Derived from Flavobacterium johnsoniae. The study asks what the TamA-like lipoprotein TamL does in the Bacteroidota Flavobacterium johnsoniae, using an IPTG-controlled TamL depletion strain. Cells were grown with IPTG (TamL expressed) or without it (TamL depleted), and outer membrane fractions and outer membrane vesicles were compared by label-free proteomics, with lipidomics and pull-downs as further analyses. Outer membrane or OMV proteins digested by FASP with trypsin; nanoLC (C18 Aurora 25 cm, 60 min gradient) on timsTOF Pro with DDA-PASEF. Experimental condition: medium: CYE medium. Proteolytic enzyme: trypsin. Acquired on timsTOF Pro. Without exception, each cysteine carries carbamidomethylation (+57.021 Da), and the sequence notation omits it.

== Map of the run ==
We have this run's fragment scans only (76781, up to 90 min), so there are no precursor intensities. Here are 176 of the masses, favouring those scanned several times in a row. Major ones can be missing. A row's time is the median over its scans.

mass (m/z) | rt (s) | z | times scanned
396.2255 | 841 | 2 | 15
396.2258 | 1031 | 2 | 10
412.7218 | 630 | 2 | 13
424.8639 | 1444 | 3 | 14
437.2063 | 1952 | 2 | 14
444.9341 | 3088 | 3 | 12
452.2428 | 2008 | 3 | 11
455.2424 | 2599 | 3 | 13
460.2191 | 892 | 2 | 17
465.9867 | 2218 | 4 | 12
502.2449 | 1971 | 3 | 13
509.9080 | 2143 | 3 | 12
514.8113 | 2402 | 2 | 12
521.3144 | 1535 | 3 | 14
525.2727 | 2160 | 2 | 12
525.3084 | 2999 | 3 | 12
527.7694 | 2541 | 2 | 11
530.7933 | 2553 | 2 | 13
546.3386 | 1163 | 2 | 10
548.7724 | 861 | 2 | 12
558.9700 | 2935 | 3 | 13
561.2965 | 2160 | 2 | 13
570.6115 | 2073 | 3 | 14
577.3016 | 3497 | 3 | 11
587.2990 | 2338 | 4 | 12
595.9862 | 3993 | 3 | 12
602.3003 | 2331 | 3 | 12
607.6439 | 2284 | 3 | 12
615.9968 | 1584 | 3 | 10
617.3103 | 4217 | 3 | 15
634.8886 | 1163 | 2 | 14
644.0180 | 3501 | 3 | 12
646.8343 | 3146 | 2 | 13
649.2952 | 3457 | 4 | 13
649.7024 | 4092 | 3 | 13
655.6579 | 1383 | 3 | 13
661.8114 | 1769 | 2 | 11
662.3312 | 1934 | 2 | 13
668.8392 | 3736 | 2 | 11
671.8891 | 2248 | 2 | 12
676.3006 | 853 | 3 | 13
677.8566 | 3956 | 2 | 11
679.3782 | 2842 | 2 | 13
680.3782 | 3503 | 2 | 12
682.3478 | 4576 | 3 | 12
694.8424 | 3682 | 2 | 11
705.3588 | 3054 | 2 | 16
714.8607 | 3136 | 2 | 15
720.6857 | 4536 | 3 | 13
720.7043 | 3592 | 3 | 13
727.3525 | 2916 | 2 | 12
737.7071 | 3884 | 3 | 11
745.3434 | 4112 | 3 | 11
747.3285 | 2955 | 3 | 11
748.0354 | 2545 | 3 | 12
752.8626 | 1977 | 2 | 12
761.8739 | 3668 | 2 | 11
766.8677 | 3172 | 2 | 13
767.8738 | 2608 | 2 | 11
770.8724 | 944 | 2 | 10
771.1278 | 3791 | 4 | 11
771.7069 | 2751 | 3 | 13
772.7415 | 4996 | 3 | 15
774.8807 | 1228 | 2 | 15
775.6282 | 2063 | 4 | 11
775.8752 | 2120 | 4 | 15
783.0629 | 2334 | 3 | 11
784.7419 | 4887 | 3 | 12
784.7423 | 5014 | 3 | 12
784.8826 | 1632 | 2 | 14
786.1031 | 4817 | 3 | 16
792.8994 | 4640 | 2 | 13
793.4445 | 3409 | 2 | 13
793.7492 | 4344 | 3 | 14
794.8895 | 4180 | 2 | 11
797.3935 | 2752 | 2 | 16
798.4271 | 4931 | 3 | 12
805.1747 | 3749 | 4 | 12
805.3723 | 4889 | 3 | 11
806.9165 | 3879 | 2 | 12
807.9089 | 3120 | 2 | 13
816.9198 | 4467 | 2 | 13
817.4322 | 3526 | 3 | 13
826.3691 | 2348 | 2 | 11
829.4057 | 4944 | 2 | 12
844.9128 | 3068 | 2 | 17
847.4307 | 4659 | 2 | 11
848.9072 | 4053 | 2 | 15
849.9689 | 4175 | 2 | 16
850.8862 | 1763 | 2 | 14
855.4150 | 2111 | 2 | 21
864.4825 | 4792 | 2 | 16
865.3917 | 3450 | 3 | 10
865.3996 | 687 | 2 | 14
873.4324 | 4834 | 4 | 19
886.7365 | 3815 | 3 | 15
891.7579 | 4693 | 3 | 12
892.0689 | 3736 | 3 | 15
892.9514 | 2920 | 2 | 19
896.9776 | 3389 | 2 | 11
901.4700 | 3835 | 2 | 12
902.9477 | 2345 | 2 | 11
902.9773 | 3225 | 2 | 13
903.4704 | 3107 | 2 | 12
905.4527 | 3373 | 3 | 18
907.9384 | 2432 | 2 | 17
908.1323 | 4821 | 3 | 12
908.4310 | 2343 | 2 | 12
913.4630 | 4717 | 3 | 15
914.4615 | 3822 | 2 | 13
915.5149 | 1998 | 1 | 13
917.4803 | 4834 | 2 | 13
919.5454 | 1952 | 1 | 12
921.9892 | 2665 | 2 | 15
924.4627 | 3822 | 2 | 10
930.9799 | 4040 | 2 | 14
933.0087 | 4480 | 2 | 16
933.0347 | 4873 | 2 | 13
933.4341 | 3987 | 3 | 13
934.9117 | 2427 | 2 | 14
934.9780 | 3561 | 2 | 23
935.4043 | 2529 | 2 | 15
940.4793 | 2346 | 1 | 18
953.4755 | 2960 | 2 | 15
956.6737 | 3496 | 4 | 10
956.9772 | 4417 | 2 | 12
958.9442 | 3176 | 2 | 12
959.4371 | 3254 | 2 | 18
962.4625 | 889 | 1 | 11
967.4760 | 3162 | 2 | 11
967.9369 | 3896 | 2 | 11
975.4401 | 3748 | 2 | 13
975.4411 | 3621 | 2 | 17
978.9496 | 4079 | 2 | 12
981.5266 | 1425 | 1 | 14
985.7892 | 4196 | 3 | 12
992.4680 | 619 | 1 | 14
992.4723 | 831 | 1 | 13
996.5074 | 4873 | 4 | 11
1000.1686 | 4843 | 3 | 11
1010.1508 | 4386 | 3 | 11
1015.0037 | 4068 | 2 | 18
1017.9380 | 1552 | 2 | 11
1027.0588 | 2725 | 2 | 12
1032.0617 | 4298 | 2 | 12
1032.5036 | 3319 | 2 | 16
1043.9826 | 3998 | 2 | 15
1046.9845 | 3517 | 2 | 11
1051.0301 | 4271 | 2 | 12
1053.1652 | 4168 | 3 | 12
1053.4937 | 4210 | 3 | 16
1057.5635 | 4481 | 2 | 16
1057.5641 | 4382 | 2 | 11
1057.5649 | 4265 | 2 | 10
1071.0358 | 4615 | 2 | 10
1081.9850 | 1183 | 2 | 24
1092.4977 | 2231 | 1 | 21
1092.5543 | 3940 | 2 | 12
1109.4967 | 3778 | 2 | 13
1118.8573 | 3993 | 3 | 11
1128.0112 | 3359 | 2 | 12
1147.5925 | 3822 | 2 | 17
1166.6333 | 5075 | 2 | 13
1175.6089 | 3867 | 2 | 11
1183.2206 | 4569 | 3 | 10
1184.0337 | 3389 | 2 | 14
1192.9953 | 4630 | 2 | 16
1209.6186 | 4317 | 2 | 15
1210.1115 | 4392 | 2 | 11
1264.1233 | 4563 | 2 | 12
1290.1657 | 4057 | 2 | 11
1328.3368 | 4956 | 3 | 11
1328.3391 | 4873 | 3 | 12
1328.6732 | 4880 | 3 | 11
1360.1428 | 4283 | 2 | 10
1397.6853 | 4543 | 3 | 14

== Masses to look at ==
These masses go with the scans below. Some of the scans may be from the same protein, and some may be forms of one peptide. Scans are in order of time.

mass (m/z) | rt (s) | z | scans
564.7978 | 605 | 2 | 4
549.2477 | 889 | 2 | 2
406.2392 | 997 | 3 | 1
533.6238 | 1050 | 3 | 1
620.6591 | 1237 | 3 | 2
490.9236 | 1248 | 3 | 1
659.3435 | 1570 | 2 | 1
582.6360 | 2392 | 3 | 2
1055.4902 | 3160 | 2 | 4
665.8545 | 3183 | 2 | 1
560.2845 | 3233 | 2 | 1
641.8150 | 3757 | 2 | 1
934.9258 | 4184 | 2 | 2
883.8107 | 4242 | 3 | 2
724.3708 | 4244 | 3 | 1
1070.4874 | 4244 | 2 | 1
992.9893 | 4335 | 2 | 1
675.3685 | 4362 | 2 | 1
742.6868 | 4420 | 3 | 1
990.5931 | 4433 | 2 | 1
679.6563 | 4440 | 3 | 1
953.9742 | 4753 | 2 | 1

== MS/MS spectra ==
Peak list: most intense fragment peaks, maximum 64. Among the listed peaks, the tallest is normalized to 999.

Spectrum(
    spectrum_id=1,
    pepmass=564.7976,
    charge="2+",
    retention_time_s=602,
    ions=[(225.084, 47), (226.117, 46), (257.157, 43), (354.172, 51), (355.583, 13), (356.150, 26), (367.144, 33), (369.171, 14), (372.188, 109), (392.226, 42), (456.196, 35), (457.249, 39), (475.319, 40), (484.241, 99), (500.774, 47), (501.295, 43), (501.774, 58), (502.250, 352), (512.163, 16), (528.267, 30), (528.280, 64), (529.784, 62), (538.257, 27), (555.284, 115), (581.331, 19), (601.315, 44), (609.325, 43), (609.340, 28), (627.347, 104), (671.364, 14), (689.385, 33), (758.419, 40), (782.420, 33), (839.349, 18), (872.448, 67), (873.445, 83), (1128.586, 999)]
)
Suggested sequence: AGKDGVVPEEK
Chance of being right: 99%
Source protein: GldJ (gldJ, Q8KRM8)
What each peak is:
b(3)+ 257.157
b(4)-H2O+ 354.172
b(4)+ 372.188
y(4)-H2O+ 484.241
y(9)++ 500.774
y(4)+ 502.250
b(6)+ 528.280
y(5)+ 601.315
b(7)-H2O+ 609.340
b(7)+ 627.347
y(8)+ 872.448
p+ 1128.586

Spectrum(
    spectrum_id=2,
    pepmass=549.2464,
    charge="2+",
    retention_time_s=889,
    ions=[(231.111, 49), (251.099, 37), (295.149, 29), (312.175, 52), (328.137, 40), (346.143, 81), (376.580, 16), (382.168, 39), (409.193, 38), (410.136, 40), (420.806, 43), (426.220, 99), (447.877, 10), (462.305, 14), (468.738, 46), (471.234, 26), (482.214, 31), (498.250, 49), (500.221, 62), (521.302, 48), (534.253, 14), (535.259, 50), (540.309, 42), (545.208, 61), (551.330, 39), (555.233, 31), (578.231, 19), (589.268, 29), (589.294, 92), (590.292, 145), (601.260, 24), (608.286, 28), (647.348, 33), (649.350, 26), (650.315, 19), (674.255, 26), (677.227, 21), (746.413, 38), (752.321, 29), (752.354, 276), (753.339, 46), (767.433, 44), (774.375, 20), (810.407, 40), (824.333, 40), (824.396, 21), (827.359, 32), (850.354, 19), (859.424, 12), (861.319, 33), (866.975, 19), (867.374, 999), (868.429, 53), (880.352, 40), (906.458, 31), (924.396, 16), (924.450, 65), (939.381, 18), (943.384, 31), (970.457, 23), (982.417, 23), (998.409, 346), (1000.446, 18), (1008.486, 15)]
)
Suggested sequence: VMDYYNHR
Chance of being right: 99%
Source protein: Peptidase family M1, membrane alanine aminopeptidase (Fjoh_1191, A5FKP8)
What each peak is:
y(4)++ 295.149
y(2)+ 312.175
b(3)-H2O+ 328.137
b(3)+ 346.143
y(3)-NH3+ 409.193
int(MDY) 410.136
y(3)+ 426.220
y(4)+ 589.294
y(5)+ 752.354
y(6)-NH3+ 850.354
y(6)+ 867.374
y(7)+ 998.409
Probable second peptide in the scan: TAGGYISNASR/2 at m/z 548.77, with y(6)+ 647.348, b(7)+ 650.315, y(7)+ 810.407, y(9)+ 924.450

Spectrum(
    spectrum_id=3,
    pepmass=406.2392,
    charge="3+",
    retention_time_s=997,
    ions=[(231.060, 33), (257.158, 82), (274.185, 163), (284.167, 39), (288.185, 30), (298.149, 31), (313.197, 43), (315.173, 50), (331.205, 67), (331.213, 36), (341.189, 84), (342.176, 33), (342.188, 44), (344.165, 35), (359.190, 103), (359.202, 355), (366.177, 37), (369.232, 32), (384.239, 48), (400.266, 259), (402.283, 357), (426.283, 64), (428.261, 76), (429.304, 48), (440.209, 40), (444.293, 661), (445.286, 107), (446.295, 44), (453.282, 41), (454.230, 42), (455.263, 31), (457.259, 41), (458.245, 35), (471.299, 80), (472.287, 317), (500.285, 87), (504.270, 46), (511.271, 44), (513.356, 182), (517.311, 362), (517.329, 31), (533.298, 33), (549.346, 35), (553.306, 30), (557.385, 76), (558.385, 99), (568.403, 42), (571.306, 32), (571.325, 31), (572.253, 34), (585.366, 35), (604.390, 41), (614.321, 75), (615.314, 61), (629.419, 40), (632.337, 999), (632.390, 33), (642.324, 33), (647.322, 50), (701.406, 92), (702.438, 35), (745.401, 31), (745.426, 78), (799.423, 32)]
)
Suggested sequence: RTTLIDDKVR
Chance of being right: 99%
Source protein: GldJ (gldJ, Q8KRM8)
What each peak is:
int(DD) 231.060
y(2)-NH3+ 257.158
y(2)+ 274.185
a(3)+ 331.205
b(3)-H2O+ 341.189
b(3)-NH3+ 342.176
b(6)-NH3++ 342.188
b(3)+ 359.202
y(3)+ 402.283
a(4)+ 444.293
b(4)-NH3+ 455.263
b(4)+ 472.287
y(4)-NH3+ 500.285
y(4)+ 517.311
b(5)+ 585.366
y(5)-H2O+ 614.321
y(5)-NH3+ 615.314
y(5)+ 632.337
y(6)+ 745.426

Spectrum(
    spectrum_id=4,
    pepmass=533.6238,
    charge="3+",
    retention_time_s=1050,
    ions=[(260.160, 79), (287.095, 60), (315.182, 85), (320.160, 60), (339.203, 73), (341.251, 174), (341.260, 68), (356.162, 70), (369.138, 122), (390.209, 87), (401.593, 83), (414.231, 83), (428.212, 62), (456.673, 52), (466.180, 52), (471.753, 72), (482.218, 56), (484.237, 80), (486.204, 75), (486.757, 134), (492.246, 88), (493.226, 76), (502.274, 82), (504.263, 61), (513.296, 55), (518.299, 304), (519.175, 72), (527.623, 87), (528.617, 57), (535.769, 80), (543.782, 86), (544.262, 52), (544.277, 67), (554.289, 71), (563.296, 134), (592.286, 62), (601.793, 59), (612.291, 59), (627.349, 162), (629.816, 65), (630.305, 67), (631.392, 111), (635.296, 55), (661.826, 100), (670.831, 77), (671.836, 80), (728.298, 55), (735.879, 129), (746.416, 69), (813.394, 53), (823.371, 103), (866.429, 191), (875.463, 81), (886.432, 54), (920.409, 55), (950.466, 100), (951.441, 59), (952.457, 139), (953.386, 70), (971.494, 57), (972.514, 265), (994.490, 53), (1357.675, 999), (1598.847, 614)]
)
Suggested sequence: KIVGDNPEDIKNTR
Chance of being right: 99%
Source protein: Peptidase families S8 and S53, subtilisin, kexin, sedolisin (Fjoh_1190, A5FKP7)
What each peak is:
b(3)+ 341.251
y(3)+ 390.209
y(8)++ 486.757
b(5)+ 513.296
y(4)+ 518.299
p-H2O+++ 527.623
y(9)++ 543.782
y(10)-H2O++ 592.286
b(6)+ 627.349
y(11)++ 629.816
y(5)+ 631.392
y(12)-NH3++ 670.831
y(13)++ 735.879
y(6)+ 746.416
y(7)+ 875.463
b(9)-H2O+ 950.466
b(9)-NH3+ 951.441
y(8)+ 972.514
y(12)+ 1357.675
p+ 1598.847

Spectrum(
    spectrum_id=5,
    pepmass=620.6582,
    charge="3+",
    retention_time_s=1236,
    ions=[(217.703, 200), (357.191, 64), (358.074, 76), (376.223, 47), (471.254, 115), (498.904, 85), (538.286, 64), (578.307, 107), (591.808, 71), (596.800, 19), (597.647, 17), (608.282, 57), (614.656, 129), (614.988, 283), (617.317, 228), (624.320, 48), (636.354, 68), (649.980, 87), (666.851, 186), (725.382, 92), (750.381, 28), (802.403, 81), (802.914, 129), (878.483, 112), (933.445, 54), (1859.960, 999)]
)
Suggested sequence: AGKDGVVPEEKNVYAQR
Chance of being right: 90%
Source protein: GldJ (gldJ, Q8KRM8)
What each peak is:
y(3)-NH3+ 357.191
int(EKNV) 471.254
p-H2O+++ 614.656
p-NH3+++ 614.988
y(10)++ 617.317
y(5)+ 636.354
y(11)++ 666.851
y(6)+ 750.381
y(14)++ 802.403
y(7)+ 878.483
p+ 1859.960

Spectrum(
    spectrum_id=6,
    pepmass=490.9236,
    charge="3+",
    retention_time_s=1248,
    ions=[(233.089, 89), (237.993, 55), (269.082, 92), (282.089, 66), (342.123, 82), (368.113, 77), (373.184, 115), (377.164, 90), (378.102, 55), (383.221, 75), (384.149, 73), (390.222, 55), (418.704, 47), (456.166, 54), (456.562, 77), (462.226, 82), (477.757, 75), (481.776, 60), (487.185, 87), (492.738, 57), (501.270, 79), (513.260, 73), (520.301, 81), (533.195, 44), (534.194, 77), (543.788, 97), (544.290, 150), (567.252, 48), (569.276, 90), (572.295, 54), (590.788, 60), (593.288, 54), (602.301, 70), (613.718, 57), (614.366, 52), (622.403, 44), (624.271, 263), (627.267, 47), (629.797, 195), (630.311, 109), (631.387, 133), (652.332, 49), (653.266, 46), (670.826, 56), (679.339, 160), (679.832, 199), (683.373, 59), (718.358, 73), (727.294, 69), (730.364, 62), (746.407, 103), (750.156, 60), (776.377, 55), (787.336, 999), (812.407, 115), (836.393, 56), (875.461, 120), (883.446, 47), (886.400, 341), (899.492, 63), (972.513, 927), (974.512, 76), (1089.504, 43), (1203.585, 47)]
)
Relative to scan 4, the neutral mass is about 128.10 Da lighter. The peaks in common include that scan's y(5)+, y(6)+, y(7)+, y(8)+ and y(9)++.
Suggested sequence: IVGDNPEDIKNTR
Chance of being right: 99%
Source protein: Peptidase families S8 and S53, subtilisin, kexin, sedolisin (Fjoh_1190, A5FKP7)
What each peak is:
y(3)-NH3+ 373.184
int(GDNP) 384.149
y(8)-H2O++ 477.757
y(4)-NH3+ 501.270
y(9)++ 543.788
y(5)-NH3+ 614.366
y(11)++ 629.797
y(5)+ 631.387
y(12)-NH3++ 670.826
y(12)++ 679.339
y(6)+ 746.407
y(7)+ 875.461
y(8)+ 972.513

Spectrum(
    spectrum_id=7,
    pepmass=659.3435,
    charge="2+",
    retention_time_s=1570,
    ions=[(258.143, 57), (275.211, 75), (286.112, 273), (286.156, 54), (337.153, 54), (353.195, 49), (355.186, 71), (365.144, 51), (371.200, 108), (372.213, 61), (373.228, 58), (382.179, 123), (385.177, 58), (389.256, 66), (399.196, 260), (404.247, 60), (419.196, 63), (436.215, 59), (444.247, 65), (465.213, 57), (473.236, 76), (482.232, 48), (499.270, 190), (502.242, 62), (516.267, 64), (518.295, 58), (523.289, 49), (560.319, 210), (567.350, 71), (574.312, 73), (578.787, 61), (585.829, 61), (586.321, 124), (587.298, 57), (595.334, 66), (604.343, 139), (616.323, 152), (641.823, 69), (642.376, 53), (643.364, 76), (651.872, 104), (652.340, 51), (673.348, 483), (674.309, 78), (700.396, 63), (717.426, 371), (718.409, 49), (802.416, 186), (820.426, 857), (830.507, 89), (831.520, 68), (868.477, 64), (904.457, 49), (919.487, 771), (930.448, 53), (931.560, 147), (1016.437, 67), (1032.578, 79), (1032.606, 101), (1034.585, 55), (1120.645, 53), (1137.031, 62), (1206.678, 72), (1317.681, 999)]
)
Suggested sequence: GNNIVFGPDKEK
Chance of being right: 99%
Source protein: Peptidase families S8 and S53, subtilisin, kexin, sedolisin (Fjoh_1190, A5FKP7)
What each peak is:
y(2)-H2O+ 258.143
b(3)+ 286.112
a(4)+ 371.200
b(4)-NH3+ 382.179
b(4)+ 399.196
y(3)+ 404.247
y(4)-NH3+ 502.242
y(5)+ 616.323
y(6)+ 673.348
y(7)-H2O+ 802.416
y(7)+ 820.426
y(8)+ 919.487
y(9)+ 1032.578

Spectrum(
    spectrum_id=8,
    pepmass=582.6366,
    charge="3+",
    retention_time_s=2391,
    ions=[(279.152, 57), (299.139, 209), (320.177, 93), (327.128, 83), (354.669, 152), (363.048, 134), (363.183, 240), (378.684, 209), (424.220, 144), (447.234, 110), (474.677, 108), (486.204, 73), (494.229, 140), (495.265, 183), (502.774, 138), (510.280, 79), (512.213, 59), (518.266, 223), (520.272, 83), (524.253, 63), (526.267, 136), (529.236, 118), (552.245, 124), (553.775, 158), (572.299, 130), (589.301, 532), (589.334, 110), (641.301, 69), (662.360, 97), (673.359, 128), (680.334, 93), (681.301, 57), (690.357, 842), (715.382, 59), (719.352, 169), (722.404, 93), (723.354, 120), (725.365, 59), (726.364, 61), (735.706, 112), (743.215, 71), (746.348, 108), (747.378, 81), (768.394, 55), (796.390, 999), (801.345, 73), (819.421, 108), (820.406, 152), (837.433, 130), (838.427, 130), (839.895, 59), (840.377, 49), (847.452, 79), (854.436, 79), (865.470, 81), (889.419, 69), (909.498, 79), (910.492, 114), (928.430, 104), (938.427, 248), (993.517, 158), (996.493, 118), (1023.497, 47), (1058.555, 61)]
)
Suggested sequence: GVKPNDNALFTAAQGSR
Chance of being right: 90%
Source protein: Ankyrin (Fjoh_4067, A5FCJ6)
What each peak is:
b(7)-NH3++ 354.669
b(7)++ 363.183
y(4)+ 447.234
int(PNDNA) 512.213
y(5)+ 518.266
b(10)-NH3++ 520.272
y(6)+ 589.301
y(7)+ 690.357
b(7)+ 725.365
b(8)+ 796.390
y(8)-H2O+ 819.421
y(8)-NH3+ 820.406
y(8)+ 837.433

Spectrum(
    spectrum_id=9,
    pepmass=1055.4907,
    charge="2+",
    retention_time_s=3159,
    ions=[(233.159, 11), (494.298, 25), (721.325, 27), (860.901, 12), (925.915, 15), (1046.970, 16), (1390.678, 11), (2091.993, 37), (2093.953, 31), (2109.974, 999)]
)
Suggested sequence: IFDDAGTENQDTTAHSFLK
Chance of being right: 60%
Alternative assignments: something unlisted - 40%
Source protein: Uracil phosphoribosyltransferase (SAMN05444388_101904, A0A1M6PUK5), if the peptide is right
What each peak is:
y(4)+ 494.298
p-NH3++ 1046.970
y(12)+ 1390.678
p+ 2109.974

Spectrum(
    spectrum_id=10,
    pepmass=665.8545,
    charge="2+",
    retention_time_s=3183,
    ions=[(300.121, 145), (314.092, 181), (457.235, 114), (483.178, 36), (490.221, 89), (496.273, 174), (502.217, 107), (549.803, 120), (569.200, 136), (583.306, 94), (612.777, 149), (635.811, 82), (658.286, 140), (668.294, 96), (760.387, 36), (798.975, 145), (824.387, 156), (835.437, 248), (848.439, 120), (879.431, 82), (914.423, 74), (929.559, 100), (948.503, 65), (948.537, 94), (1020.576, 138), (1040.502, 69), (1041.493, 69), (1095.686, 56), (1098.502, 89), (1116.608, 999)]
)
Suggested sequence: VDPALSQSWVTK
Chance of being right: 90%
Source protein: Starch-binding associating with outer membrane (SAMN05444388_109153, A0A1M5S7F2)
What each peak is:
b(5)+ 496.273
y(10)-H2O++ 549.803
b(6)+ 583.306
y(7)+ 835.437
y(8)+ 948.503
y(10)+ 1116.608

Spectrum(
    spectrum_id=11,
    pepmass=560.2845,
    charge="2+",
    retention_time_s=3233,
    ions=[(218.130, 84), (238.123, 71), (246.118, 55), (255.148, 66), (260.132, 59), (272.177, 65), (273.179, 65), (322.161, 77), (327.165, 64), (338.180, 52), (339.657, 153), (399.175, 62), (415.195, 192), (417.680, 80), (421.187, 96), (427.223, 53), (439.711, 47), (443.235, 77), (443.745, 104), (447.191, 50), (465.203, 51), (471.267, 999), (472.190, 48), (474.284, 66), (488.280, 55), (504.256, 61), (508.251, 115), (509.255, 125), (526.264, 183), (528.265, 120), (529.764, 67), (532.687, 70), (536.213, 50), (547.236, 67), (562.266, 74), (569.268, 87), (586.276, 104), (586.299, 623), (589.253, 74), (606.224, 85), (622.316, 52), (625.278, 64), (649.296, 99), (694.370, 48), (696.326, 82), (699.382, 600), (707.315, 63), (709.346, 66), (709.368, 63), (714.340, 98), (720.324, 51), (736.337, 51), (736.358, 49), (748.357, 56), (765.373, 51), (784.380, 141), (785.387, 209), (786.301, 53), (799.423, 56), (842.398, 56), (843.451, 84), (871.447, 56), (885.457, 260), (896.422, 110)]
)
Suggested sequence: AYWLDPAQR
Chance of being right: 99%
Source protein: GldJ (gldJ, Q8KRM8)
What each peak is:
int(WLD) 415.195
b(3)+ 421.187
y(7)++ 443.235
y(4)+ 471.267
y(5)-NH3+ 569.268
y(5)+ 586.299
b(5)+ 649.296
y(6)+ 699.382
y(7)+ 885.457

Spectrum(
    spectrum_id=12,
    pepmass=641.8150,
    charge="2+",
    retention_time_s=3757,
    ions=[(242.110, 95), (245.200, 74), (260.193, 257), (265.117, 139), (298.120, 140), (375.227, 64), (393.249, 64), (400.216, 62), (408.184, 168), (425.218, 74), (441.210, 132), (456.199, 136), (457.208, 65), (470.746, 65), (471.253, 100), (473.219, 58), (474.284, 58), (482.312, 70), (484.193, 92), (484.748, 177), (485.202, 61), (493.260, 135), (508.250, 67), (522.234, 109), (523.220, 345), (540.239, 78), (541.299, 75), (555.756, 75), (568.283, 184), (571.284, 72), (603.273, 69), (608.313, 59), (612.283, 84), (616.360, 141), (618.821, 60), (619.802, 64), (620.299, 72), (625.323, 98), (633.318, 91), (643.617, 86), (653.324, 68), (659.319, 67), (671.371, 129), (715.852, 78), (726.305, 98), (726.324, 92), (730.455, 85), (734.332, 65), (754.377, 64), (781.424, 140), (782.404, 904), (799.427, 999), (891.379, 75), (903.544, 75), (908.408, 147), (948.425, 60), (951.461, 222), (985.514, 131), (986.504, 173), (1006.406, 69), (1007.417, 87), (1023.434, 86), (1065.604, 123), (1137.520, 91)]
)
Suggested sequence: unassigned

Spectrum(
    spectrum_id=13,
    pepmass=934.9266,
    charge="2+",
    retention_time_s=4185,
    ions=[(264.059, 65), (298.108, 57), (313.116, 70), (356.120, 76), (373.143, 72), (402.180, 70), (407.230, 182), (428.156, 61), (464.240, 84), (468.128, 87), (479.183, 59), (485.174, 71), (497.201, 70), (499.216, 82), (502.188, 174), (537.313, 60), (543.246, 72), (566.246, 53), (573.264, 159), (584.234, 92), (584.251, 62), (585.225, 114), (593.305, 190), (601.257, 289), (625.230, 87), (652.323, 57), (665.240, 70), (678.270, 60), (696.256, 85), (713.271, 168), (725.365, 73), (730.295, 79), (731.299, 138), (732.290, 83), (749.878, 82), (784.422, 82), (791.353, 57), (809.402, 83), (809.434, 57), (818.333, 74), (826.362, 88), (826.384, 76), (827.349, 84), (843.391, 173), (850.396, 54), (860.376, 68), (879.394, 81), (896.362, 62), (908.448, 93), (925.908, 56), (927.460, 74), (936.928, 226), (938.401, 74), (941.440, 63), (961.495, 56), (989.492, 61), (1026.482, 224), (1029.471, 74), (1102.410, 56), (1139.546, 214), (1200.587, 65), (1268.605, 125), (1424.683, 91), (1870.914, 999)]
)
Suggested sequence: NNSEGVELSMSQWYPK
Chance of being right: 90%
Source protein: Peptidase family M1, membrane alanine aminopeptidase (Fjoh_1191, A5FKP8)
What each peak is:
int(SQW) 402.180
y(3)+ 407.230
b(5)+ 502.188
a(6)+ 573.264
b(6)-NH3+ 584.234
y(4)+ 593.305
b(6)+ 601.257
b(7)-NH3+ 713.271
b(7)+ 730.295
b(8)-NH3+ 826.362
b(8)+ 843.391
p-H2O++ 925.908
y(8)+ 1026.482
y(9)+ 1139.546
y(10)+ 1268.605
y(12)+ 1424.683

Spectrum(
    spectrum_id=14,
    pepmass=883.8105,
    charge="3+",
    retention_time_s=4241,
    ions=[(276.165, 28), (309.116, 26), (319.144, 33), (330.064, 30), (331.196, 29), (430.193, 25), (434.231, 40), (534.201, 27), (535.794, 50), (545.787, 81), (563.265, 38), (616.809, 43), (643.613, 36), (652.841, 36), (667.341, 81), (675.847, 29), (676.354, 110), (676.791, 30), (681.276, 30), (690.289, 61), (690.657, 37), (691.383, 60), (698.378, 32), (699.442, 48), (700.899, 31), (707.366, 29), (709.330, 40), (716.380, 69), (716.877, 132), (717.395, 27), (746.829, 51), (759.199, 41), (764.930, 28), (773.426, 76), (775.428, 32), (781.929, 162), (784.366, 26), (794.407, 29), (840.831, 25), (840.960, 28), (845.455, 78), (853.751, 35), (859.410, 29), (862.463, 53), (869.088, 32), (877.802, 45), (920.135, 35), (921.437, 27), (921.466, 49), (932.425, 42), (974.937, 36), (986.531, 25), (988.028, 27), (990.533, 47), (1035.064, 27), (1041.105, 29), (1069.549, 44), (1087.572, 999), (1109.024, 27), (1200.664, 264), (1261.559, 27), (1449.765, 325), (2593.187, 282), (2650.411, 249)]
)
Suggested sequence: KLVTGTVYDNTGTVLPGASVLETGTR
Chance of being right: 90%
Source protein: Iron complex outermembrane recepter protein (SAMN05444388_10784, A0A1M5QLZ0)
What each peak is:
y(2)+ 276.165
y(4)+ 434.231
b(12)-NH3++ 616.809
b(13)-NH3++ 667.341
b(13)++ 675.847
y(6)+ 676.354
b(7)+ 699.442
y(14)++ 700.899
b(14)-H2O++ 716.380
b(14)-NH3++ 716.877
b(15)-NH3++ 773.426
y(7)+ 775.428
b(15)++ 781.929
y(8)+ 862.463
p-H2O+++ 877.802
y(10)+ 990.533
b(21)-H2O++ 1035.064
y(11)-H2O+ 1069.549
y(11)+ 1087.572
y(12)+ 1200.664
b(14)+ 1449.765

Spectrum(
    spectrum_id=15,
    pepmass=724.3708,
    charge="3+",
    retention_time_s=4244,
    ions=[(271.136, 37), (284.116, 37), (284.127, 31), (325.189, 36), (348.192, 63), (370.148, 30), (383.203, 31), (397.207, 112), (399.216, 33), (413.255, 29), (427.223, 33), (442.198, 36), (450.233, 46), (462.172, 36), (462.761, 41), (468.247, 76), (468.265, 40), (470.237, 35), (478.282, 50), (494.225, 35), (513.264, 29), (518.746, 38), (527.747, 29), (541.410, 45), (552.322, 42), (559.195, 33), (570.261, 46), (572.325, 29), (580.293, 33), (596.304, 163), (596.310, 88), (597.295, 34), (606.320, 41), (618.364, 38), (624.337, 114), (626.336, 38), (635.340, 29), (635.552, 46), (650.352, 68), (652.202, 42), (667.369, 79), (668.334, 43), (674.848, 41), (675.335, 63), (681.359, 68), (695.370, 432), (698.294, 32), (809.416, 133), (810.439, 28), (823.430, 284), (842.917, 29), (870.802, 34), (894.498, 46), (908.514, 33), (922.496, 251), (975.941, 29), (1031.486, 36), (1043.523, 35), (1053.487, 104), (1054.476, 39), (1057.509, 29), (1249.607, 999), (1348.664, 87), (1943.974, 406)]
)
Suggested sequence: NLPGEIAQVPVDEQETYLR
Chance of being right: 99%
Source protein: GldJ (gldJ, Q8KRM8)
What each peak is:
int(PGE) 284.127
b(3)+ 325.189
int(LPGE) 397.207
int(PGEIA) 468.247
b(5)-NH3+ 494.225
y(4)+ 552.322
int(PGEIAQ) 596.304
b(6)-H2O+ 606.320
b(6)+ 624.337
y(11)++ 674.848
y(5)+ 681.359
b(7)+ 695.370
y(6)+ 809.416
b(8)+ 823.430
b(9)+ 922.496
y(8)+ 1053.487
y(10)+ 1249.607
y(11)+ 1348.664
y(17)+ 1943.974

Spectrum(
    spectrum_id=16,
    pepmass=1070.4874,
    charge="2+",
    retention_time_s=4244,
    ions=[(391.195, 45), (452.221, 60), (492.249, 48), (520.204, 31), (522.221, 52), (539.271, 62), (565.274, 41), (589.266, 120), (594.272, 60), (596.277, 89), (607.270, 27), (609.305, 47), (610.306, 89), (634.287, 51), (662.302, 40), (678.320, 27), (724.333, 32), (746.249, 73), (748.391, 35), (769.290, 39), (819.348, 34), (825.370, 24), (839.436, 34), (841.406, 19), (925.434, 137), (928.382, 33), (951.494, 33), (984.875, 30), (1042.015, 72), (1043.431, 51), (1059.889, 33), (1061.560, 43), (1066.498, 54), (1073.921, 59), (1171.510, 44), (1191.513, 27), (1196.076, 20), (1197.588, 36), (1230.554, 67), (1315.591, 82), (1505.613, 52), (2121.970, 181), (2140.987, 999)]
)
Suggested sequence: SGFVTDAFSYNNLGAGSNYR
Chance of being right: 90%
Source protein: Iron complex outermembrane recepter protein (SAMN05444388_10784, A0A1M5QLZ0)
What each peak is:
b(4)+ 391.195
y(3)+ 452.221
b(5)+ 492.249
y(4)-NH3+ 522.221
b(6)-H2O+ 589.266
y(5)+ 596.277
b(6)+ 607.270
b(7)+ 678.320
y(7)+ 724.333
b(8)+ 825.370
b(11)-H2O+ 1171.510
y(12)+ 1315.591

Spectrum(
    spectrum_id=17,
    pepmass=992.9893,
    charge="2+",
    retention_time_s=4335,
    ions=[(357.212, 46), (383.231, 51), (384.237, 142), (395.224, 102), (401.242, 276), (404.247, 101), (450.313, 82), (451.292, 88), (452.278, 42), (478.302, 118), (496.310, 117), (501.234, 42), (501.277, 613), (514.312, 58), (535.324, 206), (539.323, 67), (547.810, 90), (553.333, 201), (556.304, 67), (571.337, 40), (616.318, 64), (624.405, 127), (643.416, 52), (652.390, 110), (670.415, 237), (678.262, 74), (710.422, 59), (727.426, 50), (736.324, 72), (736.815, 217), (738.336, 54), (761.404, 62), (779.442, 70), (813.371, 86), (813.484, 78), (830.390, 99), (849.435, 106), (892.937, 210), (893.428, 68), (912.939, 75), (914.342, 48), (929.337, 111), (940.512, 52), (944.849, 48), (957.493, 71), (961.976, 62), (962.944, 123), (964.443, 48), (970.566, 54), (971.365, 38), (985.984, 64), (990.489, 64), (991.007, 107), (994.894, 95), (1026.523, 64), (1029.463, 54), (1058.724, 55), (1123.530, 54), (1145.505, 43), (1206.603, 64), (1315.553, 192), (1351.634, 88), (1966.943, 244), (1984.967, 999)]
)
Suggested sequence: SLSILGVGNDSYYDPATGR
Chance of being right: 99%
Source protein: Iron complex outermembrane recepter protein (SAMN05444388_10784, A0A1M5QLZ0)
What each peak is:
b(4)-H2O+ 383.231
b(4)+ 401.242
b(5)-H2O+ 496.310
y(5)+ 501.277
b(6)-H2O+ 553.333
b(6)+ 571.337
b(7)+ 670.415
b(8)+ 727.426
y(14)++ 736.324
y(17)++ 892.937
b(11)-NH3+ 1026.523
y(9)+ 1029.463
b(12)+ 1206.603
y(12)+ 1315.553
b(13)-H2O+ 1351.634
p+ 1984.967

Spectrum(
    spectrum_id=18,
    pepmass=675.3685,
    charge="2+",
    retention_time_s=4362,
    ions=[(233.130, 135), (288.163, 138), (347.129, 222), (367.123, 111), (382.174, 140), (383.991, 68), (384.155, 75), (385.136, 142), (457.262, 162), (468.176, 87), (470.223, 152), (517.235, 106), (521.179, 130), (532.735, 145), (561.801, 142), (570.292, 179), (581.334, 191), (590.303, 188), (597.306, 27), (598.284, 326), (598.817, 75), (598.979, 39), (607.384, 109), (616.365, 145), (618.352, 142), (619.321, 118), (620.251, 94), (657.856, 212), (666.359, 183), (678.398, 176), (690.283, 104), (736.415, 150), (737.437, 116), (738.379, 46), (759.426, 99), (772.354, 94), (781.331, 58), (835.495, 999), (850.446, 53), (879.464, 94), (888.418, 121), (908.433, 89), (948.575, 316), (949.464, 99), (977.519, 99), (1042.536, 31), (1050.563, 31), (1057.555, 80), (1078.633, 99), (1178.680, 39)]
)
Suggested sequence: GNTELVEYLIAK
Chance of being right: 90%
Source protein: Ankyrin (Fjoh_4067, A5FCJ6)
What each peak is:
b(4)-H2O+ 384.155
b(4)-NH3+ 385.136
y(10)-NH3++ 581.334
y(5)+ 607.384
p-H2O++ 666.359
y(6)+ 736.415
y(7)+ 835.495
b(8)-H2O+ 888.418
y(8)+ 948.575
y(10)+ 1178.680

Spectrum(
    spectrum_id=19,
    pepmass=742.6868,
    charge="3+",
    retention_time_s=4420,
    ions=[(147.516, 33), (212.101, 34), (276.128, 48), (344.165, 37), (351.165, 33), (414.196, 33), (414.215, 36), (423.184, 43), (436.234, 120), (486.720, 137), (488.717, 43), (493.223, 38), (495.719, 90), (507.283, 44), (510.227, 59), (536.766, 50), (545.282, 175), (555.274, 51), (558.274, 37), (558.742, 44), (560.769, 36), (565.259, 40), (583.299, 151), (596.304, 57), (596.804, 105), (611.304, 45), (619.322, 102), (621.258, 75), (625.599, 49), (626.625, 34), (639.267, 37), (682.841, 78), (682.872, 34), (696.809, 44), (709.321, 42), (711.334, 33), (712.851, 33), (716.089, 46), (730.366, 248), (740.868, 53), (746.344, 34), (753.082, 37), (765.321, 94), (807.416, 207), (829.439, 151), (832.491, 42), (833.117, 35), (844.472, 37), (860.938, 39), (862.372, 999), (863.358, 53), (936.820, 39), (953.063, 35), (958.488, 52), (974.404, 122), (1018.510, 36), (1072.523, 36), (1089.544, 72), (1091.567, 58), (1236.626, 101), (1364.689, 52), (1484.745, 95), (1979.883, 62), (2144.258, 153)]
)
Suggested sequence: VFYHLFPNAFQPGSEMDAR
Chance of being right: 90%
Source protein: Peptidase family M1, membrane alanine aminopeptidase (Fjoh_1191, A5FKP8)
What each peak is:
int(PN) 212.101
int(YHL) 414.215
y(8)-NH3++ 423.184
y(9)-H2O++ 486.720
y(9)++ 495.719
b(9)-NH3++ 536.766
b(9)++ 545.282
y(5)+ 621.258
b(11)++ 682.841
y(7)+ 765.321
b(6)+ 807.416
y(8)+ 862.372
b(8)+ 1018.510
b(9)-NH3+ 1072.523
b(9)+ 1089.544
b(10)+ 1236.626
b(11)+ 1364.689
y(17)+ 1979.883
Probable second peptide in the scan: GVADANQVFFGFGR/2 at m/z 742.87, with b(5)+ 414.196, y(5)+ 583.299, y(6)+ 730.366, y(7)+ 829.439

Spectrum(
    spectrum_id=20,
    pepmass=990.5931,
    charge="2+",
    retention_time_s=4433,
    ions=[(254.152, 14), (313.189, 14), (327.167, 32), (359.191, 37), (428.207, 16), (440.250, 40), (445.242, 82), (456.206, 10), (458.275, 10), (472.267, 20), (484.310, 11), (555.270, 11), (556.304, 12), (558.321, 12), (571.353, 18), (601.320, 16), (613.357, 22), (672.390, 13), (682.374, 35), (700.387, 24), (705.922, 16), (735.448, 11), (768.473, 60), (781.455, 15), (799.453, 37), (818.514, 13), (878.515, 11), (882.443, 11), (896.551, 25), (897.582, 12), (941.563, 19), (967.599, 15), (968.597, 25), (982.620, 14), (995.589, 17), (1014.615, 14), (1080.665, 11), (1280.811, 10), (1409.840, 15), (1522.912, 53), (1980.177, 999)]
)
Suggested sequence: VSGTILEVTLAKPILPNSK
Chance of being right: 99%
Source protein: Peptidase family M1, membrane alanine aminopeptidase (Fjoh_1191, A5FKP8)
What each peak is:
b(4)-H2O+ 327.167
int(SGTI) 359.191
y(4)-NH3+ 428.207
b(5)-H2O+ 440.250
y(4)+ 445.242
y(9)++ 484.310
y(5)+ 558.321
b(6)+ 571.353
a(7)+ 672.390
b(7)-H2O+ 682.374
b(7)+ 700.387
y(7)+ 768.473
b(8)-H2O+ 781.455
b(8)+ 799.453
y(15)++ 818.514
y(8)+ 896.551
y(9)+ 967.599
b(10)-H2O+ 995.589
y(10)+ 1080.665
y(12)+ 1280.811
y(13)+ 1409.840
y(14)+ 1522.912
p+ 1980.177

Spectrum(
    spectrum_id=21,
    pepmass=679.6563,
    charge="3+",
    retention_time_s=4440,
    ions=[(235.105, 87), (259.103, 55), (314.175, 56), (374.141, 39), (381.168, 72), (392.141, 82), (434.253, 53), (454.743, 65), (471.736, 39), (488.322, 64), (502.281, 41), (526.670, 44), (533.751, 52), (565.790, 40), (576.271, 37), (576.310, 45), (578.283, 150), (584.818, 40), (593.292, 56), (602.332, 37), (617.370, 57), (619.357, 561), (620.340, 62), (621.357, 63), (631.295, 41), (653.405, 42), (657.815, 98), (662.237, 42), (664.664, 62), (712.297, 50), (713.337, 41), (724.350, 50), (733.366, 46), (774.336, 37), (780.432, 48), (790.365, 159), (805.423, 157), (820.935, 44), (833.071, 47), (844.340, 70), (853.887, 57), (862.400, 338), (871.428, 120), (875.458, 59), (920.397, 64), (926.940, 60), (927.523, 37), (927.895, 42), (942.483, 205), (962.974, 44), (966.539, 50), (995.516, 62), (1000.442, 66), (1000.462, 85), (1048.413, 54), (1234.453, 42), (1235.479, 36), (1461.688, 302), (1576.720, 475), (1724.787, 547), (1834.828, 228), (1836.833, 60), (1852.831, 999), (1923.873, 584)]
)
Suggested sequence: LAEFDFEGWHADPYIAR
Chance of being right: 99%
Source protein: Peptidase family M1, membrane alanine aminopeptidase (Fjoh_1191, A5FKP8)
What each peak is:
b(3)+ 314.175
int(GWH) 381.168
y(8)++ 471.736
b(5)+ 576.271
y(10)++ 593.292
y(5)-NH3+ 602.332
y(5)+ 619.357
y(11)++ 657.815
y(7)+ 805.423
y(14)-NH3++ 853.887
y(14)++ 862.400
y(8)+ 942.483
y(12)+ 1461.688
y(13)+ 1576.720
y(15)-H2O+ 1834.828
y(15)+ 1852.831
y(16)+ 1923.873

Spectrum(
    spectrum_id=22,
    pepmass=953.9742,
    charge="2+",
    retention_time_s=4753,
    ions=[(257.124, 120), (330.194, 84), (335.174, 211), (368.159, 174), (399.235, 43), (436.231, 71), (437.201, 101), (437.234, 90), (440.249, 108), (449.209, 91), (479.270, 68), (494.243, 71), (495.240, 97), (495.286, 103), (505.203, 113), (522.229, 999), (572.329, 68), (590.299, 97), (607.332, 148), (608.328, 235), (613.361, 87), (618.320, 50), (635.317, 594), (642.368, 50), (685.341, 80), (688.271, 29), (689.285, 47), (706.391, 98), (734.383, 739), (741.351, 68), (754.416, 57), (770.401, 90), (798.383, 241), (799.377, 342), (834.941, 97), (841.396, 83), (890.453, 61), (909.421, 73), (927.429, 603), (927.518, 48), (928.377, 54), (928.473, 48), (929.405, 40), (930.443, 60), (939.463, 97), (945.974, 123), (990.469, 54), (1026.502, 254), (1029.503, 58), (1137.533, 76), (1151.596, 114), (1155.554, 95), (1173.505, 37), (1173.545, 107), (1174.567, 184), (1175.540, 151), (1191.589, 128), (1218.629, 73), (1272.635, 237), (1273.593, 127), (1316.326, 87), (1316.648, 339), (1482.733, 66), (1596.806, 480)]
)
Suggested sequence: [-17.0265]-QQAGPGLVFVEGGTFTMGK
Chance of being right: 99%
Source protein: GldJ (gldJ, Q8KRM8)
What each peak is:
int(QAG) 257.124
y(3)+ 335.174
b(4)+ 368.159
b(6)-NH3+ 505.203
b(6)+ 522.229
b(7)+ 635.317
a(8)+ 706.391
b(8)+ 734.383
y(7)+ 741.351
y(15)++ 770.401
y(8)+ 798.383
y(9)-H2O+ 909.421
y(9)+ 927.429
y(10)+ 1026.502
y(11)-H2O+ 1155.554
y(11)+ 1173.545
y(12)+ 1272.635
y(16)+ 1596.806

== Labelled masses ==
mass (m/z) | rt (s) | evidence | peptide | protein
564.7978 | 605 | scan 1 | AGKDGVVPEEK | gldJ
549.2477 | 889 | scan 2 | VMDYYNHR | Peptidase family M1, membrane alanine aminopeptidase (A5FKP8)
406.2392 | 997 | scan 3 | RTTLIDDKVR | gldJ
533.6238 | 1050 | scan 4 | KIVGDNPEDIKNTR | Peptidase families S8 and S53, subtilisin, kexin, sedolisin (A5FKP7)
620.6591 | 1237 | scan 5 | AGKDGVVPEEKNVYAQR | gldJ
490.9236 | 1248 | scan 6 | IVGDNPEDIKNTR | Peptidase families S8 and S53, subtilisin, kexin, sedolisin (A5FKP7)
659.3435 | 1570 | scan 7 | GNNIVFGPDKEK | Peptidase families S8 and S53, subtilisin, kexin, sedolisin (A5FKP7)
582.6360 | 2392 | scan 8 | GVKPNDNALFTAAQGSR | Ankyrin (A5FCJ6)
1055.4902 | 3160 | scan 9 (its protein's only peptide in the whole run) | IFDDAGTENQDTTAHSFLK (uncertain) | Uracil phosphoribosyltransferase (A0A1M6PUK5), if the peptide is right (rests on one peptide)
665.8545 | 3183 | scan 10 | VDPALSQSWVTK | Starch-binding associating with outer membrane (A0A1M5S7F2)
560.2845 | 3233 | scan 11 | AYWLDPAQR | gldJ
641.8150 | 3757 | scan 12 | no label | -
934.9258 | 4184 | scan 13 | NNSEGVELSMSQWYPK | Peptidase family M1, membrane alanine aminopeptidase (A5FKP8)
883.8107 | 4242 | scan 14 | KLVTGTVYDNTGTVLPGASVLETGTR | Iron complex outermembrane recepter protein (A0A1M5QLZ0)
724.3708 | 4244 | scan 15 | NLPGEIAQVPVDEQETYLR | gldJ
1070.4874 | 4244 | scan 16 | SGFVTDAFSYNNLGAGSNYR | Iron complex outermembrane recepter protein (A0A1M5QLZ0)
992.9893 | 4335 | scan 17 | SLSILGVGNDSYYDPATGR | Iron complex outermembrane recepter protein (A0A1M5QLZ0)
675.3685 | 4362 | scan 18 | GNTELVEYLIAK | Ankyrin (A5FCJ6)
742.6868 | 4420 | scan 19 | VFYHLFPNAFQPGSEMDAR | Peptidase family M1, membrane alanine aminopeptidase (A5FKP8)
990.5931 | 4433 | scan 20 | VSGTILEVTLAKPILPNSK | Peptidase family M1, membrane alanine aminopeptidase (A5FKP8)
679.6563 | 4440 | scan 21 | LAEFDFEGWHADPYIAR | Peptidase family M1, membrane alanine aminopeptidase (A5FKP8)
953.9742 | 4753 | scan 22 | [-17.0265]-QQAGPGLVFVEGGTFTMGK | gldJ

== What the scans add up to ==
- Scans 1, 3, 5, 11, 15 and 22: 6 peptides of GldJ (gldJ, Q8KRM8). These scans cover residues 56-74, 241-257, 419-437, 500-509 and 520-528 of its 561 residues.
- Scans 2, 13, 19, 20 and 21: 5 peptides of Peptidase family M1, membrane alanine aminopeptidase (Fjoh_1191, A5FKP8). These scans cover residues 77-95, 150-168, 189-221 and 331-338 of its 640 residues.
- Scans 4, 6 and 7: 3 peptides of Peptidase families S8 and S53, subtilisin, kexin, sedolisin (Fjoh_1190, A5FKP7). These scans cover residues 261-274 and 276-287 of its 544 residues.
- Scans 8 and 18: 2 peptides of Ankyrin (Fjoh_4067, A5FCJ6). These scans cover residues 103-114 and 217-233 of its 495 residues.
- Scans 14, 16 and 17: 3 peptides of Iron complex outermembrane recepter protein (SAMN05444388_10784, A0A1M5QLZ0). These scans cover residues 38-63, 521-540 and 636-654 of its 1005 residues.